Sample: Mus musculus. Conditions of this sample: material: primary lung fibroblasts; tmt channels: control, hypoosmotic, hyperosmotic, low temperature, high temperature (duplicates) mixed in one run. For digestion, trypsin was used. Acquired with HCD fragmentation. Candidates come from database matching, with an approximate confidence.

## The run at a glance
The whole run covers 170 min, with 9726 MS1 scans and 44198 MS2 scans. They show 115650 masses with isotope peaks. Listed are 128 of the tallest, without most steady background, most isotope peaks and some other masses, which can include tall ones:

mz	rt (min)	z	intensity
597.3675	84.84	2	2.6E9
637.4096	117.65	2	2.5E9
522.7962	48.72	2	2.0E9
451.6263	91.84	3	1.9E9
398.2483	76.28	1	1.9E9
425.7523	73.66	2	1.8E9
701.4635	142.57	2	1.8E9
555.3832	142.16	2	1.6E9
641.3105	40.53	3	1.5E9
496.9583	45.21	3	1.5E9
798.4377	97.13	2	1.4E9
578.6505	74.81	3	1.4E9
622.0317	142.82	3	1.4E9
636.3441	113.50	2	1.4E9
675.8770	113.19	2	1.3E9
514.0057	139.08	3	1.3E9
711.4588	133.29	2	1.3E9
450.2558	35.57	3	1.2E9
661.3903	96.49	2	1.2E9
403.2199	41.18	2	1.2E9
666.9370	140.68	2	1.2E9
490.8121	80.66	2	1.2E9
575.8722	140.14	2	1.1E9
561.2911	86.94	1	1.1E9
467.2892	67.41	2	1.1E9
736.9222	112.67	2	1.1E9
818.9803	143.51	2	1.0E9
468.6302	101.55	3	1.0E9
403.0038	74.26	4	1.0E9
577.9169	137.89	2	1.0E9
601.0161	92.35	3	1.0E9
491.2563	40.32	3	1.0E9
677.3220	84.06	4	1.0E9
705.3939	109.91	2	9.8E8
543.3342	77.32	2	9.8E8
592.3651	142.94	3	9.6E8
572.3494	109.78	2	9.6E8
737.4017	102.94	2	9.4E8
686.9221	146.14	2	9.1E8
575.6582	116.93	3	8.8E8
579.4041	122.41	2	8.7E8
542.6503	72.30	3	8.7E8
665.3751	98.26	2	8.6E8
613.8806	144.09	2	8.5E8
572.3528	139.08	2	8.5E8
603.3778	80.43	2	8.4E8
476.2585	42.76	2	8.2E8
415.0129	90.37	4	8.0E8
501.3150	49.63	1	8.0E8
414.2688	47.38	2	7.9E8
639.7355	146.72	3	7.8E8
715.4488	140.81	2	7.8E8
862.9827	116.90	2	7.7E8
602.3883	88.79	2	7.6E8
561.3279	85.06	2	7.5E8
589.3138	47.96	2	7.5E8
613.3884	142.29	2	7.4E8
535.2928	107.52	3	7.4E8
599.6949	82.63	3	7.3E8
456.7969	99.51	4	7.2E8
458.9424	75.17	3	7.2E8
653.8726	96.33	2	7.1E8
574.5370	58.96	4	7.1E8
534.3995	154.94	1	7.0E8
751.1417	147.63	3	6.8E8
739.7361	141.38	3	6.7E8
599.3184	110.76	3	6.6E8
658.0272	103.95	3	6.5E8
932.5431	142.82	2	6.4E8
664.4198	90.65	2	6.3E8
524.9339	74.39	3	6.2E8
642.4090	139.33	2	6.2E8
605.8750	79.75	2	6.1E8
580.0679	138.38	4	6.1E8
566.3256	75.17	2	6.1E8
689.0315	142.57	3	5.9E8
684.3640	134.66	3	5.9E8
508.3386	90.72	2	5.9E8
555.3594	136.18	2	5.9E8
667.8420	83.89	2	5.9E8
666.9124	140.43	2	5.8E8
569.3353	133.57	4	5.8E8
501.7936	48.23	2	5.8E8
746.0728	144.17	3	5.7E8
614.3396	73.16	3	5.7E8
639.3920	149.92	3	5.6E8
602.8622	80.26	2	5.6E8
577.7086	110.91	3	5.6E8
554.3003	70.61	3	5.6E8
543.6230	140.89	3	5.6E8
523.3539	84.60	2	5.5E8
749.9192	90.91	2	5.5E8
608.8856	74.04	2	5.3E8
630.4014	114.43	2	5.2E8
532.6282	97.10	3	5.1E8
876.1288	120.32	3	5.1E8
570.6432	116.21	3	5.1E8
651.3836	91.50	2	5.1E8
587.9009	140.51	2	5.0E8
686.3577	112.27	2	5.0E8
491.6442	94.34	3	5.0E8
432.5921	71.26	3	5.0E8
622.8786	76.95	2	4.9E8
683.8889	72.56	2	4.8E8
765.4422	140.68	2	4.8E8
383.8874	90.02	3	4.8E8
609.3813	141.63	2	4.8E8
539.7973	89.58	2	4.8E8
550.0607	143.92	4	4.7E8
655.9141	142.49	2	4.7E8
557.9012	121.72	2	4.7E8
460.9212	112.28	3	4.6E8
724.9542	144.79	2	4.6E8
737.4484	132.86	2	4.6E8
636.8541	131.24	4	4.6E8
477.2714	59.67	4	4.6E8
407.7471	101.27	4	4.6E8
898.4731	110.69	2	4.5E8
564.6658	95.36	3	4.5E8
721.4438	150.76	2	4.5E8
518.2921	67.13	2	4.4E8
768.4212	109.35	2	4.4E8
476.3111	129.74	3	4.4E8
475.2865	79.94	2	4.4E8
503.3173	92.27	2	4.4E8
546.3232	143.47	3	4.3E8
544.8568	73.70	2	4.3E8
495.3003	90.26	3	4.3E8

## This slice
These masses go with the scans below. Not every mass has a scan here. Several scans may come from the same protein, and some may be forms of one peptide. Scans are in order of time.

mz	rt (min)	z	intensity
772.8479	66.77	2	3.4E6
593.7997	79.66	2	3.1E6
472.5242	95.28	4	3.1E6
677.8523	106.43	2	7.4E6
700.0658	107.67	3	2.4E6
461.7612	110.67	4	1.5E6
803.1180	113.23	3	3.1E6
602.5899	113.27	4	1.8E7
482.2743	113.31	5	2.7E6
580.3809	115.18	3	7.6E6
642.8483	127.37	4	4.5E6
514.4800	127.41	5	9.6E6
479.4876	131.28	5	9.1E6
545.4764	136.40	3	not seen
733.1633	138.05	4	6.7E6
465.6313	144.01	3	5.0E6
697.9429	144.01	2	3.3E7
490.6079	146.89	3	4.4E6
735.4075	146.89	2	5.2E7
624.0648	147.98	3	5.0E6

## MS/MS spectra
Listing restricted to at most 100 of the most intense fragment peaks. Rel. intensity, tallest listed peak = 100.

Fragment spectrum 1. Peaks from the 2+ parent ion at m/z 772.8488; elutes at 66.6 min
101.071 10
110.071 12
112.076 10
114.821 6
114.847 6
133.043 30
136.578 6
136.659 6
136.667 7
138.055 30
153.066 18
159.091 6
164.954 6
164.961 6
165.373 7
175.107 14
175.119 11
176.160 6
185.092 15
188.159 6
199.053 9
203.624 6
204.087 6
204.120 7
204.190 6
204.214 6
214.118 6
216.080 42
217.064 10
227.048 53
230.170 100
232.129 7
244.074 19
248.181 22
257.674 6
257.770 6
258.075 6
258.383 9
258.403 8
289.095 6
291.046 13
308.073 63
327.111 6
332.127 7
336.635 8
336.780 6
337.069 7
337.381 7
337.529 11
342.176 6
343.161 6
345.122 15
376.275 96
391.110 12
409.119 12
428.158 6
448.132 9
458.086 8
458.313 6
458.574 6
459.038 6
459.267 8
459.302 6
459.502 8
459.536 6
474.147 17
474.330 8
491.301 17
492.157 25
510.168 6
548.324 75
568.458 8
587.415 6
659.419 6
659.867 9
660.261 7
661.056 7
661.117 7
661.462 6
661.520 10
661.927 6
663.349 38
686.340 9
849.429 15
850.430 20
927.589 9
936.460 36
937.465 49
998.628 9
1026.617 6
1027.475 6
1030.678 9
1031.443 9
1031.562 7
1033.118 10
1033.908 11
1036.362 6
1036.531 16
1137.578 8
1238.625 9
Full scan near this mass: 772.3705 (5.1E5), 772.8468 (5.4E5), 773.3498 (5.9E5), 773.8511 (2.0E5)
Peak assignments:
133.043 → a1
159.091 → W immonium
230.170 → whole tag
244.074 → b2-CH4SO
308.073 → b2
345.122 → b3-CH4SO
376.275 → y1
391.110 → b3-H2O
409.119 → b3
491.301 → y2
492.157 → b4-H2O
510.168 → b4
548.324 → y3
663.349 → y4
849.429 → y5
936.460 → y6
Sequence: C(+57.02)M(+15.99)TTVSWDGDK(+229.16) 0.99
From: Retinol-binding protein 1 (Rbp1, Q00915)

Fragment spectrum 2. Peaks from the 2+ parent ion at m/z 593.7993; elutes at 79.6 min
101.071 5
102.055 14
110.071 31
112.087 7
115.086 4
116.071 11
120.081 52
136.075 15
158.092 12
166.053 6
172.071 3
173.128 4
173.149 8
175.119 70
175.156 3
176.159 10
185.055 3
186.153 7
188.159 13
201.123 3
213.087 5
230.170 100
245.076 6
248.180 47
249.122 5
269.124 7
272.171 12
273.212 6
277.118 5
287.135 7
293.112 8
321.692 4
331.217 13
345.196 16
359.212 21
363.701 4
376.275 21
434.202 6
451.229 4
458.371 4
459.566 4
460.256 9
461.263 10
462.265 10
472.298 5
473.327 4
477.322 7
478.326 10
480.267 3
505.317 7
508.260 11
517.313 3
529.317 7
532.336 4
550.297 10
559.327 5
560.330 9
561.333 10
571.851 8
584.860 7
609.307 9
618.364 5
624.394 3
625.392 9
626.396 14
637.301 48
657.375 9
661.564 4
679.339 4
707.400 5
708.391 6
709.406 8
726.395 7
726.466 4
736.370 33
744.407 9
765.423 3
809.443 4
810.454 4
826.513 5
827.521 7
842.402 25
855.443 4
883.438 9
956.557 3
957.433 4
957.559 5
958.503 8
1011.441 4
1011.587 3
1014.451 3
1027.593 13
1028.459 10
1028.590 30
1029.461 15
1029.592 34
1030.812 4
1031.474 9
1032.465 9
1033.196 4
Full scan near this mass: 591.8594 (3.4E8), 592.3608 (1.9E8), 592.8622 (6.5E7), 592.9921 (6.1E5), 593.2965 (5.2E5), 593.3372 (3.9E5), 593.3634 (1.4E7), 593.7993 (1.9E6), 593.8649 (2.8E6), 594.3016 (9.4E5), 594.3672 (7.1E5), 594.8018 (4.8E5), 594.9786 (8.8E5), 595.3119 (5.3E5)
Peak assignments:
102.055 → E immonium
112.087 → R-NH3 immonium
120.081 → F immonium
136.075 → Y immonium
158.092 → y1-NH3
175.119 → y1
230.170 → whole tag
287.135 → y2-NH3
345.196 → b1
434.202 → y3-NH3
451.229 → y3
480.267 → a2
508.260 → b2
550.297 → y4
609.307 → a3
637.301 → b3
679.339 → y5
736.370 → b4
842.402 → y6
855.443 → a5
883.438 → b5
Sequence: (+229.16)-DYEVFER 0.99
From: FAD-dependent oxidoreductase domain-containing protein 2 (Foxred2, Q3USW5)

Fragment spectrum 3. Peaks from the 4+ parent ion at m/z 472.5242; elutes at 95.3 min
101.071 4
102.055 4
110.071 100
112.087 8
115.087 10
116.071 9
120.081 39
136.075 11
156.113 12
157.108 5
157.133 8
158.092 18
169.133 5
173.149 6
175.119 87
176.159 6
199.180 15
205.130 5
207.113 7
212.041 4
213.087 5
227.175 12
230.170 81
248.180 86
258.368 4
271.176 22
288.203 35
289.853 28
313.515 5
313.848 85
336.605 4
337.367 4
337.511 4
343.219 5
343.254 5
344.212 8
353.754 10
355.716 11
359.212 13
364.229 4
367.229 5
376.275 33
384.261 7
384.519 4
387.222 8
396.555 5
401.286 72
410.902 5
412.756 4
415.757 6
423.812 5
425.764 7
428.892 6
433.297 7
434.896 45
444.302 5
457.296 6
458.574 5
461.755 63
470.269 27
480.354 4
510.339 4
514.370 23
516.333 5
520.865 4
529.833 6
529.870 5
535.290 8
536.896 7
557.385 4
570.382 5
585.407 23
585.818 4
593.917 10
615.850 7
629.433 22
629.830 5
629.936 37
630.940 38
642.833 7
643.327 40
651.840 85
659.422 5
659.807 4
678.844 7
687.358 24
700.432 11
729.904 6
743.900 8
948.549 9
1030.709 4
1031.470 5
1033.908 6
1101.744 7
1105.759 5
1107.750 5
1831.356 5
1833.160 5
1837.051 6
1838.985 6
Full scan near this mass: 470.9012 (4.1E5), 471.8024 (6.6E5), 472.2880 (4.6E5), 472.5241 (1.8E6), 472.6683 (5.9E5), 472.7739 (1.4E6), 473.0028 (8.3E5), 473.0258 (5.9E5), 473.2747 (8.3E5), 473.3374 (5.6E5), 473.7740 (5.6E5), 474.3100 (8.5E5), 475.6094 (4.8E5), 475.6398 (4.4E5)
Peak assignments:
101.071 → Q immonium
112.087 → R-NH3 immonium
120.081 → F immonium
157.108 → y1-H2O
158.092 → y1-NH3
175.119 → y1
199.180 → internal-II-CO
213.087 → internal-PD
227.175 → internal-II
230.170 → whole tag
271.176 → y2-NH3
288.203 → y2
313.848 → b6³⁺
355.716 → b4-NH3²⁺
364.229 → b4²⁺
384.261 → y3-NH3
396.555 → b8³⁺
401.286 → y3
412.756 → b5²⁺
434.896 → b9³⁺
458.574 → b10³⁺
461.755 → b6-NH3²⁺
470.269 → b6²⁺
514.370 → y4
535.290 → b7-NH3²⁺
585.407 → y5
585.818 → b8-NH3²⁺
642.833 → b9-H2O²⁺
643.327 → b9-NH3²⁺
651.840 → b9²⁺
678.844 → b10-NH3²⁺
687.358 → b10²⁺
700.432 → y6
743.900 → b11²⁺
948.549 → y8
Sequence: (+229.16)-RGQRPDFTDAIILR 0.99
From: Developmentally-regulated GTP-binding protein 2 (Drg2, Q9QXB9)

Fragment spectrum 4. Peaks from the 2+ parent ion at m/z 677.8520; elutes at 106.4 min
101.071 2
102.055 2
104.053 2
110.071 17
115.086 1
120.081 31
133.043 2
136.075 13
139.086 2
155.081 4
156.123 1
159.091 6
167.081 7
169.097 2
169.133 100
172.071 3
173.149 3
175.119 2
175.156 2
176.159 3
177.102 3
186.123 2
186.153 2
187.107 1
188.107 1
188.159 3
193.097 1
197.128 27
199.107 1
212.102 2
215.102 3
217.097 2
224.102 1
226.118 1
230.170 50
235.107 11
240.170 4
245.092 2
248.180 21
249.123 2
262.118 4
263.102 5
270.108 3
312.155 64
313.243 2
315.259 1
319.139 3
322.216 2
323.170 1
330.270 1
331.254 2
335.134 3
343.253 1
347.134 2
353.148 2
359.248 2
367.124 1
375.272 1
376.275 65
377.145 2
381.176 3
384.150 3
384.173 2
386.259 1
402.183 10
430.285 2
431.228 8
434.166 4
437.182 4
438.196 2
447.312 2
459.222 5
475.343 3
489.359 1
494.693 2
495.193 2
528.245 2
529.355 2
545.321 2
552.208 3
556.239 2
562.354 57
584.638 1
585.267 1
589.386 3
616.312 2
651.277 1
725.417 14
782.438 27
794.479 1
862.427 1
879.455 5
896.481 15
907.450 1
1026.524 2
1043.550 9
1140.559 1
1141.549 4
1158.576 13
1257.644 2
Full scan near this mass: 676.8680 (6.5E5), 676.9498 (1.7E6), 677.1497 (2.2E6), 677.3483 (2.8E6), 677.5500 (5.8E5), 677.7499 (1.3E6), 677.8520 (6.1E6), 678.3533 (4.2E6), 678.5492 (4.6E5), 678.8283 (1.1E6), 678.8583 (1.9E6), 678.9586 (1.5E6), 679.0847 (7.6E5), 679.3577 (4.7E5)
Peak assignments:
120.081 → F immonium
136.075 → Y immonium
159.091 → W immonium
169.133 → a2
172.071 → internal-NG
187.107 → internal-VD-CO
197.128 → b2
215.102 → internal-VD
230.170 → whole tag
235.107 → internal-DF-CO
262.118 → internal-FN
263.102 → internal-DF
312.155 → b3
319.139 → internal-FNG
335.134 → internal-NGY
359.248 → y1-NH3
376.275 → y1
377.145 → internal-DFN
431.228 → a4
434.166 → internal-DFNG
459.222 → b4
556.239 → b5-NH3
562.354 → y2
725.417 → y3
782.438 → y4
879.455 → y5-NH3
896.481 → y5
1026.524 → y6-NH3
1043.550 → y6
1140.559 → y7-H2O
1141.549 → y7-NH3
1158.576 → y7
1257.644 → y8
Sequence: PVDFNGYWK(+229.16) 0.99
From: Retinol-binding protein 1 (Rbp1, Q00915)

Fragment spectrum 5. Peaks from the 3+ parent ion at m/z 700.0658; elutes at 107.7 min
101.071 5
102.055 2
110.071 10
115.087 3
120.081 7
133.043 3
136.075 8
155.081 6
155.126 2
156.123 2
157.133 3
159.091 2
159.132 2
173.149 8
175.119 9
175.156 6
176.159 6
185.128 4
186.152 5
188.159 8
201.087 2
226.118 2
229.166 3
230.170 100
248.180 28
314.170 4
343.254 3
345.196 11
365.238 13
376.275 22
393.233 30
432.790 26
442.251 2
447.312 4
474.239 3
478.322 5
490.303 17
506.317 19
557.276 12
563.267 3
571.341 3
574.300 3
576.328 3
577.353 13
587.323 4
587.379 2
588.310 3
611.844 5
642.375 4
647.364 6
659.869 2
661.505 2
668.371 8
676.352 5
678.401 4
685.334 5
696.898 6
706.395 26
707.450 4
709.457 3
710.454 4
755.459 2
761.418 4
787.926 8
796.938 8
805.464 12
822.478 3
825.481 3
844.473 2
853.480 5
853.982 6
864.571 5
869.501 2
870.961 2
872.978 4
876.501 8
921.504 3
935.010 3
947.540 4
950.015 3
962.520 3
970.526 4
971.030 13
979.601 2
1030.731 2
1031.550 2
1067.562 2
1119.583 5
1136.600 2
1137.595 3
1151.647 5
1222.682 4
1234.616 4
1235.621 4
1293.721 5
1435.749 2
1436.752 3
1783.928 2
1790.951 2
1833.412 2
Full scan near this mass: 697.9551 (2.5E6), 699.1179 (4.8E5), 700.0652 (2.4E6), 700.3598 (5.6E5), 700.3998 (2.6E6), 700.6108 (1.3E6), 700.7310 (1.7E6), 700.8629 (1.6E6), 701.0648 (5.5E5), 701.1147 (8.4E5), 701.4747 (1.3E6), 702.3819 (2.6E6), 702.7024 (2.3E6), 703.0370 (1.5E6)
Peak assignments:
102.055 → E immonium
120.081 → F immonium
136.075 → Y immonium
230.170 → whole tag
314.170 → internal-LAE
365.238 → a1
376.275 → y1
393.233 → b1
478.322 → a2
506.317 → b2
577.353 → b3
678.401 → a4
696.898 → y10²⁺
706.395 → b4
761.418 → y11²⁺
787.926 → y12-H2O²⁺
796.938 → y12²⁺
844.473 → y13-H2O²⁺
853.480 → y13²⁺
853.982 → y13²⁺ 13C
1067.562 → y7
Sequence: (+229.16)-YLAEIVLIDDFSNK(+229.16) 0.75 / (+229.16)-YLAEVILIDDFSNK(+229.16) 0.15
Two adjacent residues could be the other way round.
From: N-acetylgalactosaminyltransferase 7 (Galnt7, Q80VA0), if the peptide is right

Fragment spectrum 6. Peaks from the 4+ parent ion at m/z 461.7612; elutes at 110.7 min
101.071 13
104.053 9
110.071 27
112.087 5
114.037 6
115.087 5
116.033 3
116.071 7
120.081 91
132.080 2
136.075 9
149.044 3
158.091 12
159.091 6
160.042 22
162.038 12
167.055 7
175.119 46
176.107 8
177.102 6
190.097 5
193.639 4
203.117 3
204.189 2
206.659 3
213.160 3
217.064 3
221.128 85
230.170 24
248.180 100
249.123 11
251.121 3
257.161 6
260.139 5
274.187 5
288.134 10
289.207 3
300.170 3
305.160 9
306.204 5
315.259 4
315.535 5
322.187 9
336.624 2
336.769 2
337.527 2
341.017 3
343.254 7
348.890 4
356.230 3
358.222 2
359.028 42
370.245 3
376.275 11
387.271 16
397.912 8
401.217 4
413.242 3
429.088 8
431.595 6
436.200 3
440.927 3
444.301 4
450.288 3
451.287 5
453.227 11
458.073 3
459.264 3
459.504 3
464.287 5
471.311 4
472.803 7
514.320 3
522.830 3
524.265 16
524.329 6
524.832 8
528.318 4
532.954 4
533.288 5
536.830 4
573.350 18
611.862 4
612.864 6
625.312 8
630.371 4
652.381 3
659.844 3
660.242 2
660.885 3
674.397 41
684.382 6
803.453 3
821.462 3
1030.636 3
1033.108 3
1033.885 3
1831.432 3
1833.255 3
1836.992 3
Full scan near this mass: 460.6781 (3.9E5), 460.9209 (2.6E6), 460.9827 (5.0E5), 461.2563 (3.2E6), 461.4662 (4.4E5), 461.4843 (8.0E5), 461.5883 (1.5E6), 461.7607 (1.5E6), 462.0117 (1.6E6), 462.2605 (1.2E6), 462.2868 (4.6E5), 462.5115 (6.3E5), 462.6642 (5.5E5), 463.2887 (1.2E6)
Peak assignments: none made
Sequence: unidentified

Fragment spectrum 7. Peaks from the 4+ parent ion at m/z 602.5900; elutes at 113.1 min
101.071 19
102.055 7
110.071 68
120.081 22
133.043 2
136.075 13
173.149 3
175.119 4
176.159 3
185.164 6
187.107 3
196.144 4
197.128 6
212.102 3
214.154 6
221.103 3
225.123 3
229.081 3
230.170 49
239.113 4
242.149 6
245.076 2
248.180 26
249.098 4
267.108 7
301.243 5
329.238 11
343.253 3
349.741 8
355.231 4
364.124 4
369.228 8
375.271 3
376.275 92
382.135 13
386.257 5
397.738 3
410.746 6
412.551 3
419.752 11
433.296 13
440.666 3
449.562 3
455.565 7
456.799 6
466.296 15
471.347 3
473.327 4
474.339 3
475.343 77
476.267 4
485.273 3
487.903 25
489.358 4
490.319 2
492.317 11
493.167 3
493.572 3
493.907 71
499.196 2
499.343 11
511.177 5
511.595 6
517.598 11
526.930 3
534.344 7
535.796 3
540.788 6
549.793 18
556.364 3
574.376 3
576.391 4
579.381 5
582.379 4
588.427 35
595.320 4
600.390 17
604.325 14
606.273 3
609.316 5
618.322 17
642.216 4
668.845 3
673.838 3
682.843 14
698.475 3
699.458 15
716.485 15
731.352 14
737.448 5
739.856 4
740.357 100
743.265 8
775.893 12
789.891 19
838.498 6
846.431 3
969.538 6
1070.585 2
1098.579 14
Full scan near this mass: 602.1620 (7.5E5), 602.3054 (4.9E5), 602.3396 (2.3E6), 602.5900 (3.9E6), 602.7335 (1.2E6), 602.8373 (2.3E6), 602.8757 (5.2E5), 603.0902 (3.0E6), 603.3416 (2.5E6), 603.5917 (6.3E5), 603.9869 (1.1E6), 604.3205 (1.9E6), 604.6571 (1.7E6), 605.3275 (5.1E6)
Peak assignments:
101.071 → Q immonium
102.055 → E immonium
110.071 → H immonium
214.154 → internal-IQ-CO
221.103 → internal-TH-H2O
230.170 → whole tag
239.113 → internal-TH
242.149 → internal-IQ
245.076 → internal-ED
249.098 → internal-EH-H2O
267.108 → internal-EH
301.243 → a1
329.238 → b1
355.231 → internal-IQI
364.124 → internal-HED-H2O
369.228 → b5²⁺
376.275 → y1
382.135 → internal-HED
386.257 → b2
410.746 → b6-H2O²⁺
412.551 → b9³⁺
419.752 → b6²⁺
455.565 → b10³⁺
471.347 → a3
475.343 → y2
476.267 → b7-H2O²⁺
485.273 → b7²⁺
493.907 → b11³⁺
499.196 → internal-HTME
499.343 → b3
511.177 → internal-EHED
526.930 → b12³⁺
540.788 → b8-H2O²⁺
549.793 → b8²⁺
582.379 → b4-H2O
588.427 → y3
600.390 → b4
609.316 → b9-H2O²⁺
618.322 → b9²⁺
673.838 → b10-H2O²⁺
682.843 → b10²⁺
698.475 → y4-H2O
699.458 → y4-NH3
716.485 → y4
731.352 → b11-H2O²⁺
737.448 → b5
740.357 → b11²⁺
789.891 → b12²⁺
838.498 → b6
846.431 → b13²⁺
969.538 → b7
1070.585 → a8
1098.579 → b8
Sequence: (+229.16)-VGLTHTMEHEDVIQIVK(+229.16) 0.99
From: Developmentally-regulated GTP-binding protein 2 (Drg2, Q9QXB9)

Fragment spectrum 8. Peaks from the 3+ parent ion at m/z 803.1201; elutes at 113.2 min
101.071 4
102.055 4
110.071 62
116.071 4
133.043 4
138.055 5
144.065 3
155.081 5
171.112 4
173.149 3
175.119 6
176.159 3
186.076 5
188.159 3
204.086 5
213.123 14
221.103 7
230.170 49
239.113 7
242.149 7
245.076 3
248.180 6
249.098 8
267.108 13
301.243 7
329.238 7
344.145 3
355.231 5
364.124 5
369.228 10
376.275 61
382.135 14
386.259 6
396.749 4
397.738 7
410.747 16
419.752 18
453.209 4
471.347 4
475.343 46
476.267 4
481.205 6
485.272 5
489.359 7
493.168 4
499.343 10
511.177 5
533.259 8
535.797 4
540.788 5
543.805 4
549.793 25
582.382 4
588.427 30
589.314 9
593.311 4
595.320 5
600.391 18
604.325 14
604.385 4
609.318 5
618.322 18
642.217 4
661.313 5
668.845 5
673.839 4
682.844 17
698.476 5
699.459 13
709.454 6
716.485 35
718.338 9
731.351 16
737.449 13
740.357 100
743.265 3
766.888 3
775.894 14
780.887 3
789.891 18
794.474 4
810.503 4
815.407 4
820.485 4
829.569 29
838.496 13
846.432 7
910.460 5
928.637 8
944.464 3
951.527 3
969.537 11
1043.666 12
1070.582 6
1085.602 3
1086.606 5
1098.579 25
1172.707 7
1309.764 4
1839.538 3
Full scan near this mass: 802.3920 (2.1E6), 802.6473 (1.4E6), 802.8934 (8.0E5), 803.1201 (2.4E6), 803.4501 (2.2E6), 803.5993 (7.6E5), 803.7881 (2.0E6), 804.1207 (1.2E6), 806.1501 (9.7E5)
Same neutral mass as scan 7, at another charge and at about the same time. Recurring here: that scan's b10²⁺, b11²⁺, b12²⁺, b13²⁺, y1, y2, y3 and y4.
Peak assignments:
101.071 → Q immonium
102.055 → E immonium
110.071 → H immonium
171.112 → internal-GL
221.103 → internal-TH-H2O
230.170 → whole tag
239.113 → internal-TH
242.149 → internal-IQ
245.076 → internal-ED
249.098 → internal-EH-H2O
267.108 → internal-EH
301.243 → a1
329.238 → b1
344.145 → internal-EDV
355.231 → internal-IQI
364.124 → internal-HED-H2O
369.228 → b5²⁺
376.275 → y1
382.135 → internal-HED
386.259 → b2
410.747 → b6-H2O²⁺
419.752 → b6²⁺
471.347 → a3
475.343 → y2
476.267 → b7-H2O²⁺
481.205 → internal-HEDV
485.272 → b7²⁺
499.343 → b3
511.177 → internal-EHED
540.788 → b8-H2O²⁺
549.793 → b8²⁺
582.382 → b4-H2O
588.427 → y3
600.391 → b4
609.318 → b9-H2O²⁺
618.322 → b9²⁺
673.839 → b10-H2O²⁺
682.844 → b10²⁺
698.476 → y4-H2O
699.459 → y4-NH3
709.454 → a5
716.485 → y4
731.351 → b11-H2O²⁺
737.449 → b5
740.357 → b11²⁺
780.887 → b12-H2O²⁺
789.891 → b12²⁺
810.503 → a6
820.485 → b6-H2O
829.569 → y5
838.496 → b6
846.432 → b13²⁺
910.460 → b14²⁺
928.637 → y6
951.527 → b7-H2O
969.537 → b7
1043.666 → y7
1070.582 → a8
1098.579 → b8
1172.707 → y8
1309.764 → y9
Sequence: (+229.16)-VGLTHTMEHEDVIQIVK(+229.16) 0.99
From: Developmentally-regulated GTP-binding protein 2 (Drg2, Q9QXB9)

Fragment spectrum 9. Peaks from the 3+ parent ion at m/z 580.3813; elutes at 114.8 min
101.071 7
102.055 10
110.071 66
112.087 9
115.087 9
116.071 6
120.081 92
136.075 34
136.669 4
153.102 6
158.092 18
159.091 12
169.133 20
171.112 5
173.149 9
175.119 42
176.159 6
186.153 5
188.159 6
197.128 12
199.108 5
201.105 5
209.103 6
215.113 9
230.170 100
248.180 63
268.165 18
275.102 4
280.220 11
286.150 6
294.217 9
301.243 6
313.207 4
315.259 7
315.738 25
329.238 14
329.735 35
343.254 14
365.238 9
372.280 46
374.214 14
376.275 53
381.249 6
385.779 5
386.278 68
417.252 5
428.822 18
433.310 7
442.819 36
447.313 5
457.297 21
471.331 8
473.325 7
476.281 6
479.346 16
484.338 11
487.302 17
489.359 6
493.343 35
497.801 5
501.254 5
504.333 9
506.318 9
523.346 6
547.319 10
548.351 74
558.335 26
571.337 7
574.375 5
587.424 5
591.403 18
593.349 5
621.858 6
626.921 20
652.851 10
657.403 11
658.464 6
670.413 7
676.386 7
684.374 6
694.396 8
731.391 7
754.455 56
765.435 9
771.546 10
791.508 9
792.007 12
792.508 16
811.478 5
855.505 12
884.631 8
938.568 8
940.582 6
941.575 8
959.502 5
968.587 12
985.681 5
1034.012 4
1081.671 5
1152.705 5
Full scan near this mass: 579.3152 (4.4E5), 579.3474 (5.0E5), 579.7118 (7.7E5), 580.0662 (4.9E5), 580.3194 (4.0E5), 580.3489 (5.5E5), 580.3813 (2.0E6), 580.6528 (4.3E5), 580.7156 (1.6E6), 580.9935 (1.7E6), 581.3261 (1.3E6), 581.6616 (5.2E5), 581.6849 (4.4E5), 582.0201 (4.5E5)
Peak assignments: none made
Sequence: no peptide assigned

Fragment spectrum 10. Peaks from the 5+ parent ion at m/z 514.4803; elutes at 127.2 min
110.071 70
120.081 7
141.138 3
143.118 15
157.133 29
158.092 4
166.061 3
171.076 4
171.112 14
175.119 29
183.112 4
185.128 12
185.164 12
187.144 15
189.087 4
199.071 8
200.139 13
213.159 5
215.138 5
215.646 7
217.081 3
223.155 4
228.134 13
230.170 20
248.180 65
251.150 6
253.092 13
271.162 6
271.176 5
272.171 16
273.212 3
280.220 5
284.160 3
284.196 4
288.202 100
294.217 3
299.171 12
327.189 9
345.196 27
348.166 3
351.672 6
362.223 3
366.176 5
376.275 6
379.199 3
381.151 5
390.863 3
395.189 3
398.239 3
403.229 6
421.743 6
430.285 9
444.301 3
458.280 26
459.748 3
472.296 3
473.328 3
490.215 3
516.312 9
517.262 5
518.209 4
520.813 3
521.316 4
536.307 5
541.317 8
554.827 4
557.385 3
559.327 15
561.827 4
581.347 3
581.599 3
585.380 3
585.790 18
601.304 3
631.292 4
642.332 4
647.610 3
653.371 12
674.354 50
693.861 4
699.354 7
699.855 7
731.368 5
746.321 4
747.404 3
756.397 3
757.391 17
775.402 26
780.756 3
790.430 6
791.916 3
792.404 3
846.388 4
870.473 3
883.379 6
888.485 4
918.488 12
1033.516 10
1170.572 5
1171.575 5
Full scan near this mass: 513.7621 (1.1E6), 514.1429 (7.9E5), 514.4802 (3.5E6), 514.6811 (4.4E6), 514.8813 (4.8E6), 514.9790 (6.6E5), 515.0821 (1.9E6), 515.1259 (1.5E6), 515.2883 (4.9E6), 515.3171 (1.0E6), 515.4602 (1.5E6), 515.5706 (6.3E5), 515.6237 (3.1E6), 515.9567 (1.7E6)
Peak assignments:
110.071 → H immonium
143.118 → internal-VA-CO
157.133 → internal-AI-CO
158.092 → y1-NH3
171.112 → internal-VA
175.119 → y1
185.128 → internal-AI
185.164 → internal-LV-CO
187.144 → internal-IT-CO
189.087 → internal-TD-CO
199.071 → internal-TD-H2O
200.139 → internal-IN-CO
213.159 → internal-LV
215.138 → internal-IT
217.081 → internal-TD
223.155 → internal-IH-CO
228.134 → internal-IN
230.170 → whole tag
251.150 → internal-IH
253.092 → internal-HD
271.176 → y2-NH3
284.196 → internal-LVA
288.202 → y2
299.171 → internal-AIN
327.189 → y5²⁺
345.196 → b1
366.176 → internal-IHD
381.151 → internal-HDGA
390.863 → y10³⁺
398.239 → internal-VAIN
403.229 → y3
430.285 → a2
458.280 → b2
459.748 → y8²⁺
516.312 → y4
517.262 → y9²⁺
541.317 → b3-H2O
559.327 → b3
585.790 → y10²⁺
642.332 → y11²⁺
653.371 → y5
674.354 → b4
699.354 → y12²⁺
699.855 → y12²⁺ 13C
747.404 → a5
757.391 → b5-H2O
775.402 → b5
790.430 → y6
870.473 → b6-H2O
888.485 → b6
918.488 → y8
1033.516 → y9
1170.572 → y10
1171.575 → y10 13C
Sequence: (+229.16)-DITDTLVAINIHDGAHHLDLR 0.99
From: Lysosomal Pro-X carboxypeptidase (Prcp, Q7TMR0)

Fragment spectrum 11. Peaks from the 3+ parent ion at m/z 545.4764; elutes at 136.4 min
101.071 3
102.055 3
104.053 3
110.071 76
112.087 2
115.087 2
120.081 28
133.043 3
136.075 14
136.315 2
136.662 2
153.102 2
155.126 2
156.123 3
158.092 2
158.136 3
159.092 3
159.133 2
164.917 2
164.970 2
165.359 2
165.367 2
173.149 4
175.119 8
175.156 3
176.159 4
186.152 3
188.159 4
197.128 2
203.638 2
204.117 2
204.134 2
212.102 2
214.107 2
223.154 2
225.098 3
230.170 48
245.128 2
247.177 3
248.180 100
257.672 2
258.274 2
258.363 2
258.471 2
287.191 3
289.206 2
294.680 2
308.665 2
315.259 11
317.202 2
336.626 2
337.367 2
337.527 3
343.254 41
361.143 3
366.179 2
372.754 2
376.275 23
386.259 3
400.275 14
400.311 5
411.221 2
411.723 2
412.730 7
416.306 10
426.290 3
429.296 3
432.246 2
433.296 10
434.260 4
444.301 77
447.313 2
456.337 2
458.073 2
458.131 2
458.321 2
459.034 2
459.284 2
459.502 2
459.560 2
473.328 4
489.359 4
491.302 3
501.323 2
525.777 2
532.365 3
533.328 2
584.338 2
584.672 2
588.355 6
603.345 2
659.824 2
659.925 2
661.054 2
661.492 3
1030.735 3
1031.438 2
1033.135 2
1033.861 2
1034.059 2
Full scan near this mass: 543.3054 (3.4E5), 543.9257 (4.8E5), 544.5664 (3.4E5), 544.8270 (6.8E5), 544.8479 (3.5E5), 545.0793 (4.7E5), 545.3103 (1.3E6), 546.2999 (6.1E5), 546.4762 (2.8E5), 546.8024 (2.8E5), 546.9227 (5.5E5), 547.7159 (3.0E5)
Peak assignments: none made
Sequence: no peptide assigned

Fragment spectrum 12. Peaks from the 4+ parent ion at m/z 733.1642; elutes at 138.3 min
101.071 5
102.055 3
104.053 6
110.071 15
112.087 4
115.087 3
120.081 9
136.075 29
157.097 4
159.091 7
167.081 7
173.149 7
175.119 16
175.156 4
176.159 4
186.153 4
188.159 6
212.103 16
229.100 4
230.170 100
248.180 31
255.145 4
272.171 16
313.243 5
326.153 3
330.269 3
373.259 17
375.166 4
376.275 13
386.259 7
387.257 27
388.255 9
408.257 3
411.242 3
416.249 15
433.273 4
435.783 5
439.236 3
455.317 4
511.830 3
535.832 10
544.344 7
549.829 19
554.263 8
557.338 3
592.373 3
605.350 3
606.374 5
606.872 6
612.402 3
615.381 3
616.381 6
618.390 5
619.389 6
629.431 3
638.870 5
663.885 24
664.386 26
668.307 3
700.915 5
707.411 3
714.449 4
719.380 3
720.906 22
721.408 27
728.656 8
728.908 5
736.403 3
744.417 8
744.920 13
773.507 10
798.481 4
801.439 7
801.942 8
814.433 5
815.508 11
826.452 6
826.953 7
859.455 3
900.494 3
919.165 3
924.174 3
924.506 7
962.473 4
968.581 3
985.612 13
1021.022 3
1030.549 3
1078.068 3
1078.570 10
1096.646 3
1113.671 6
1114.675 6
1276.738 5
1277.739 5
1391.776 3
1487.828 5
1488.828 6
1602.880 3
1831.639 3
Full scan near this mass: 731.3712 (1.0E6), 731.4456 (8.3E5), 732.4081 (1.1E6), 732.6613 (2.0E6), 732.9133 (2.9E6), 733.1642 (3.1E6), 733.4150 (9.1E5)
Peak assignments: none made
Sequence: not identified

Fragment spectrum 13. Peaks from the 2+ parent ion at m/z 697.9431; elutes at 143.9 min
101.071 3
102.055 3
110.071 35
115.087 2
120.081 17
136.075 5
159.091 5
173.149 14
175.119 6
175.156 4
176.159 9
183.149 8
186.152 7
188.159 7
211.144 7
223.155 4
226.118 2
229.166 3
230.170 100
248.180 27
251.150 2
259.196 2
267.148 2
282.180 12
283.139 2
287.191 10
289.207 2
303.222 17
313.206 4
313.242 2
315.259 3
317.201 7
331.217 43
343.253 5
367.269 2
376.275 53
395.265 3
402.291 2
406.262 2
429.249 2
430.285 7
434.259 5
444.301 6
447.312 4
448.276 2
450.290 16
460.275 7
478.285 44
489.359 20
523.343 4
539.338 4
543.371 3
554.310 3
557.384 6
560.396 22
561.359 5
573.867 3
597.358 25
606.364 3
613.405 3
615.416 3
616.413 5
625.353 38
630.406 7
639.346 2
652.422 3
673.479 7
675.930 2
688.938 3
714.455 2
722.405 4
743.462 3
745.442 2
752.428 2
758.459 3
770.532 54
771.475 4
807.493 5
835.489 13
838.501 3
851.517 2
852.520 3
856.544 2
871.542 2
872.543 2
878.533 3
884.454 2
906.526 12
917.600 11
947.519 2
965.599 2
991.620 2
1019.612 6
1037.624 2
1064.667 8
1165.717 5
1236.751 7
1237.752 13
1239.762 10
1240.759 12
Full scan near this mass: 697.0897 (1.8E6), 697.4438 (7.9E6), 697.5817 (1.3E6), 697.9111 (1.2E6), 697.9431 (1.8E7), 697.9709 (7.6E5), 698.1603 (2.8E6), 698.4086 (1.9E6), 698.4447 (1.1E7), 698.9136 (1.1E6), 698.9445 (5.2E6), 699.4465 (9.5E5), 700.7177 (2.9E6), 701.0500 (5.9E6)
Peak assignments:
120.081 → F immonium
183.149 → internal-PL-CO
211.144 → internal-PL
230.170 → whole tag
282.180 → internal-PLA
303.222 → a1
331.217 → b1
376.275 → y1
395.265 → internal-PLAL
429.249 → internal-FPLA
450.290 → a2
460.275 → b2-H2O
478.285 → b2
489.359 → y2
543.371 → y3-NH3
560.396 → y3
597.358 → a3
625.353 → b3
673.479 → y4
688.938 → p-H2O²⁺
722.405 → b4
770.532 → y5
807.493 → a5
835.489 → b5
878.533 → a6
906.526 → b6
917.600 → y6
991.620 → a7
1019.612 → b7
1064.667 → y7
Sequence: (+229.16)-TFFPLALK(+229.16) 0.99
From: Zinc finger C2HC domain-containing protein 1A (Zc2hc1a, Q8BJH1)
Probable second peptide in the scan: (+229.16)-FALPSPQHILGLPIGQHIYLSTR [z=4] - y1 175.119, b2 448.276, b3 561.359, y5 639.346, b5 745.442, y6 752.428

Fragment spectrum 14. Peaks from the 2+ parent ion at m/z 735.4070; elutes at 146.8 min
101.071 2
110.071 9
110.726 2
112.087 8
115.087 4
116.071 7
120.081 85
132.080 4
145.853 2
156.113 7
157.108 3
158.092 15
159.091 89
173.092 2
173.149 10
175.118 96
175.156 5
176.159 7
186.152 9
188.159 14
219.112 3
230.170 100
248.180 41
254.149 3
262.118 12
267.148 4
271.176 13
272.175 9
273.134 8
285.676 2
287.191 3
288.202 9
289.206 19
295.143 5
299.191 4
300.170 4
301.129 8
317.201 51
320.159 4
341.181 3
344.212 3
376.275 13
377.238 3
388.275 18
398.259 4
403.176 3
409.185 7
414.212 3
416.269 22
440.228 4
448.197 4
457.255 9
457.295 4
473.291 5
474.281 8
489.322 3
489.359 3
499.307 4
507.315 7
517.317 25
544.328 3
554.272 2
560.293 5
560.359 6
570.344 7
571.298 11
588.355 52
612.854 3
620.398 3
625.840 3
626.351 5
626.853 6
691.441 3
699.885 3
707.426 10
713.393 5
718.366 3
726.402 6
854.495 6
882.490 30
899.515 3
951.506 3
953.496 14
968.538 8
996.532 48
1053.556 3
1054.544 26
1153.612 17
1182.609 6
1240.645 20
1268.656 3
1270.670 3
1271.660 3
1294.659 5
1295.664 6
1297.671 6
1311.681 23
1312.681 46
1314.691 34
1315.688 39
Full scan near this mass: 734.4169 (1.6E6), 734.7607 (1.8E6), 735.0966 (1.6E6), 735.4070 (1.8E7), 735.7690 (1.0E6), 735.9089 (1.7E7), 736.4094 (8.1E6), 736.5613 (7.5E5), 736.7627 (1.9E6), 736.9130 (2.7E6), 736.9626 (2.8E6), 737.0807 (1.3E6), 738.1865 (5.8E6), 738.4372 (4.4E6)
Peak assignments:
112.087 → R-NH3 immonium
120.081 → F immonium
157.108 → y1-H2O
158.092 → y1-NH3
159.091 → W immonium
173.092 → internal-TA
175.118 → y1
219.112 → internal-AF
230.170 → whole tag
262.118 → internal-FN
267.148 → internal-FF-CO
271.176 → y2-NH3
272.175 → internal-WL-CO
273.134 → internal-NW-CO
288.202 → y2
289.206 → a1
295.143 → internal-FF
300.170 → internal-WL
301.129 → internal-NW
317.201 → b1
320.159 → internal-TAF
388.275 → a2
398.259 → b2-H2O
409.185 → internal-FFN
414.212 → internal-NWL
416.269 → b2
448.197 → internal-FNW
457.255 → y3-NH3
474.281 → y3
489.322 → a3
499.307 → b3-H2O
517.317 → b3
560.359 → a4
570.344 → b4-H2O
571.298 → y4-NH3
588.355 → b4
718.366 → y5-NH3
726.402 → p-H2O²⁺
854.495 → a6
882.490 → b6
953.496 → y7
968.538 → a7
996.532 → b7
1054.544 → y8
1153.612 → y9
1182.609 → b8
Sequence: (+229.16)-SVTAFFNWLR 0.99
From: Eukaryotic translation initiation factor 4 gamma 1 (Eif4g1, Q6NZJ6)

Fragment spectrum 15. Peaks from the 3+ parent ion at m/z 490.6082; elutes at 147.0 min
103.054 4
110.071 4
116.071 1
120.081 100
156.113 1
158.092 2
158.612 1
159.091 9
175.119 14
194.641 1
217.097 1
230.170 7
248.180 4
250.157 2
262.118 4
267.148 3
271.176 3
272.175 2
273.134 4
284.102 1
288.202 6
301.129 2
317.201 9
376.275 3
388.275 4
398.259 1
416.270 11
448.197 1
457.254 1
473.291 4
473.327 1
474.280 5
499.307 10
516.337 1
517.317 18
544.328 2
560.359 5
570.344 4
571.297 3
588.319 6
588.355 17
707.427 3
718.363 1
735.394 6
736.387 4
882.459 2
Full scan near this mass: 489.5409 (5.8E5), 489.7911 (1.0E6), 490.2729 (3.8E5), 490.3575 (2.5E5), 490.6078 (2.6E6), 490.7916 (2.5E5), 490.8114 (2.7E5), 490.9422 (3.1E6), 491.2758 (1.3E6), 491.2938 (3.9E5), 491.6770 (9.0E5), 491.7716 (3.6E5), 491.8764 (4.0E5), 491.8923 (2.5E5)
The same neutral mass as scan 14, in a different charge state and at about the same time. Recurring here: that scan's b1, b2, b3, b4, y1, y2 and y3.
Peak assignments:
120.081 → F immonium
158.092 → y1-NH3
159.091 → W immonium
175.119 → y1
230.170 → whole tag
262.118 → internal-FN
271.176 → y2-NH3
273.134 → internal-NW-CO
288.202 → y2
301.129 → internal-NW
317.201 → b1
388.275 → a2
398.259 → b2-H2O
416.270 → b2
448.197 → internal-FNW
457.254 → y3-NH3
474.280 → y3
499.307 → b3-H2O
517.317 → b3
560.359 → a4
570.344 → b4-H2O
571.297 → y4-NH3
588.319 → y4
588.355 → b4
718.363 → y5-NH3
735.394 → y5
882.459 → y6
Sequence: (+229.16)-SVTAFFNWLR 0.99
From: Eukaryotic translation initiation factor 4 gamma 1 (Eif4g1, Q6NZJ6)

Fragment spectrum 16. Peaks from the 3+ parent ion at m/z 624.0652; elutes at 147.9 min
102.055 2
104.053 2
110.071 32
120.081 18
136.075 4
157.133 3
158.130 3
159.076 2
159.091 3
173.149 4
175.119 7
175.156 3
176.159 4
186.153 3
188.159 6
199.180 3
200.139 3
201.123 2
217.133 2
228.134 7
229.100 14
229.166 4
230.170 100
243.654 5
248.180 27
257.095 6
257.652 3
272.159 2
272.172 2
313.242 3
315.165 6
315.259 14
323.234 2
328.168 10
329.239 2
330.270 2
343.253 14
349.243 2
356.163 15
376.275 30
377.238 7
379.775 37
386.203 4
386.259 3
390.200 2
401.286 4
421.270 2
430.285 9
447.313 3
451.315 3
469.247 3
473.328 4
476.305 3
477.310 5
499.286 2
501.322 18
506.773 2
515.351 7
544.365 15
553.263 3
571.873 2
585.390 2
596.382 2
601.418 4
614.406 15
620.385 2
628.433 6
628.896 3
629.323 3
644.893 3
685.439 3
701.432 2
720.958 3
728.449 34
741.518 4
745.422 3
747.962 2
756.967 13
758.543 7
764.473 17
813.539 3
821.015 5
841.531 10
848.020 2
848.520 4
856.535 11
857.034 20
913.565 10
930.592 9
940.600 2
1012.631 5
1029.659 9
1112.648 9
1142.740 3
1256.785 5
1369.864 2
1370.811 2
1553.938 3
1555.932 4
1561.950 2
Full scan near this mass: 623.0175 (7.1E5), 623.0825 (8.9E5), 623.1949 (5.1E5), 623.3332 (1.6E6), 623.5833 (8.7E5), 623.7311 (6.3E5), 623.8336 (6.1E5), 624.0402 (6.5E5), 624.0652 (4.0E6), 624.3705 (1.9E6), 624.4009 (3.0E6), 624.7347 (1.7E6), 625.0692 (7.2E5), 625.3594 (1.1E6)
Peak assignments:
159.076 → internal-SA
200.139 → internal-LN-CO
228.134 → internal-LN
230.170 → whole tag
272.159 → internal-SAL
315.259 → a1
323.234 → y3²⁺
343.253 → b1
376.275 → y1
379.775 → y4²⁺
386.203 → internal-SALN
430.285 → b2
473.328 → a3
501.322 → b3
515.351 → y2-NH3
571.873 → y8²⁺
614.406 → b4
620.385 → y9-NH3²⁺
628.433 → y3-NH3
628.896 → y9²⁺
685.439 → y10²⁺
720.958 → y11²⁺
728.449 → b5
741.518 → y4-NH3
747.962 → b12²⁺
758.543 → y4
764.473 → y12²⁺
813.539 → a6
841.531 → b6
913.565 → y6-NH3
930.592 → y6
940.600 → b7
1012.631 → y7-NH3
1029.659 → y7
1112.648 → b9
1142.740 → y8
1256.785 → y9
1369.864 → y10
Sequence: (+229.16)-ISALNIVGDLLRK(+229.16) 0.99
From: Nuclear distribution protein nudE homolog 1 (Nde1, Q9CZA6) (or a close relative)

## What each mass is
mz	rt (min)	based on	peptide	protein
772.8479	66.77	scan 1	C(+57.02)M(+15.99)TTVSWDGDK(+229.16)	Rbp1
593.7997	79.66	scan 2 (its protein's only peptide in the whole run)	(+229.16)-DYEVFER	Foxred2 (rests on one peptide)
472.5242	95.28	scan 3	(+229.16)-RGQRPDFTDAIILR	Drg2
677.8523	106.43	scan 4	PVDFNGYWK(+229.16)	Rbp1
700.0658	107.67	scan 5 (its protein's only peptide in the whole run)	(+229.16)-YLAEIVLIDDFSNK(+229.16) (uncertain)	Galnt7, if the peptide is right (rests on one peptide)
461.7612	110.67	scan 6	unassigned	-
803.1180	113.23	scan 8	(+229.16)-VGLTHTMEHEDVIQIVK(+229.16)	Drg2
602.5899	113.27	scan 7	(+229.16)-VGLTHTMEHEDVIQIVK(+229.16)	Drg2
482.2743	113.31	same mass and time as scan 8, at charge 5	(+229.16)-VGLTHTMEHEDVIQIVK(+229.16)	Drg2
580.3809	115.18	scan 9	unassigned	-
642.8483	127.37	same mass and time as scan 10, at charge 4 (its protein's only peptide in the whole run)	(+229.16)-DITDTLVAINIHDGAHHLDLR	Prcp (rests on one peptide)
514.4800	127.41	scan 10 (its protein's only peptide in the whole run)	(+229.16)-DITDTLVAINIHDGAHHLDLR	Prcp (rests on one peptide)
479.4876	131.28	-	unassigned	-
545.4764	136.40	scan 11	unassigned	-
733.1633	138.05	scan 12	unassigned	-
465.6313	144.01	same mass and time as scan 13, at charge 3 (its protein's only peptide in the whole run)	(+229.16)-TFFPLALK(+229.16)	Zc2hc1a (rests on one peptide)
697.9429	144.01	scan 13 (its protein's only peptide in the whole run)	(+229.16)-TFFPLALK(+229.16)	Zc2hc1a (rests on one peptide)
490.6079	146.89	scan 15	(+229.16)-SVTAFFNWLR	Eif4g1
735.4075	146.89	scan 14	(+229.16)-SVTAFFNWLR	Eif4g1
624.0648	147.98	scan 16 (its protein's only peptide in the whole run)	(+229.16)-ISALNIVGDLLRK(+229.16)	Nde1 (or a close relative) (rests on one peptide)

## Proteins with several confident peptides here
- Scans 1 and 4: 2 peptides of Retinol-binding protein 1 (Rbp1, Q00915). These scans cover residues 2-10 and 83-93 of its 135 residues.
- Scans 3, 7 and 8: 2 peptides of Developmentally-regulated GTP-binding protein 2 (Drg2, Q9QXB9). These scans cover residues 297-310 and 347-363 of its 364 residues.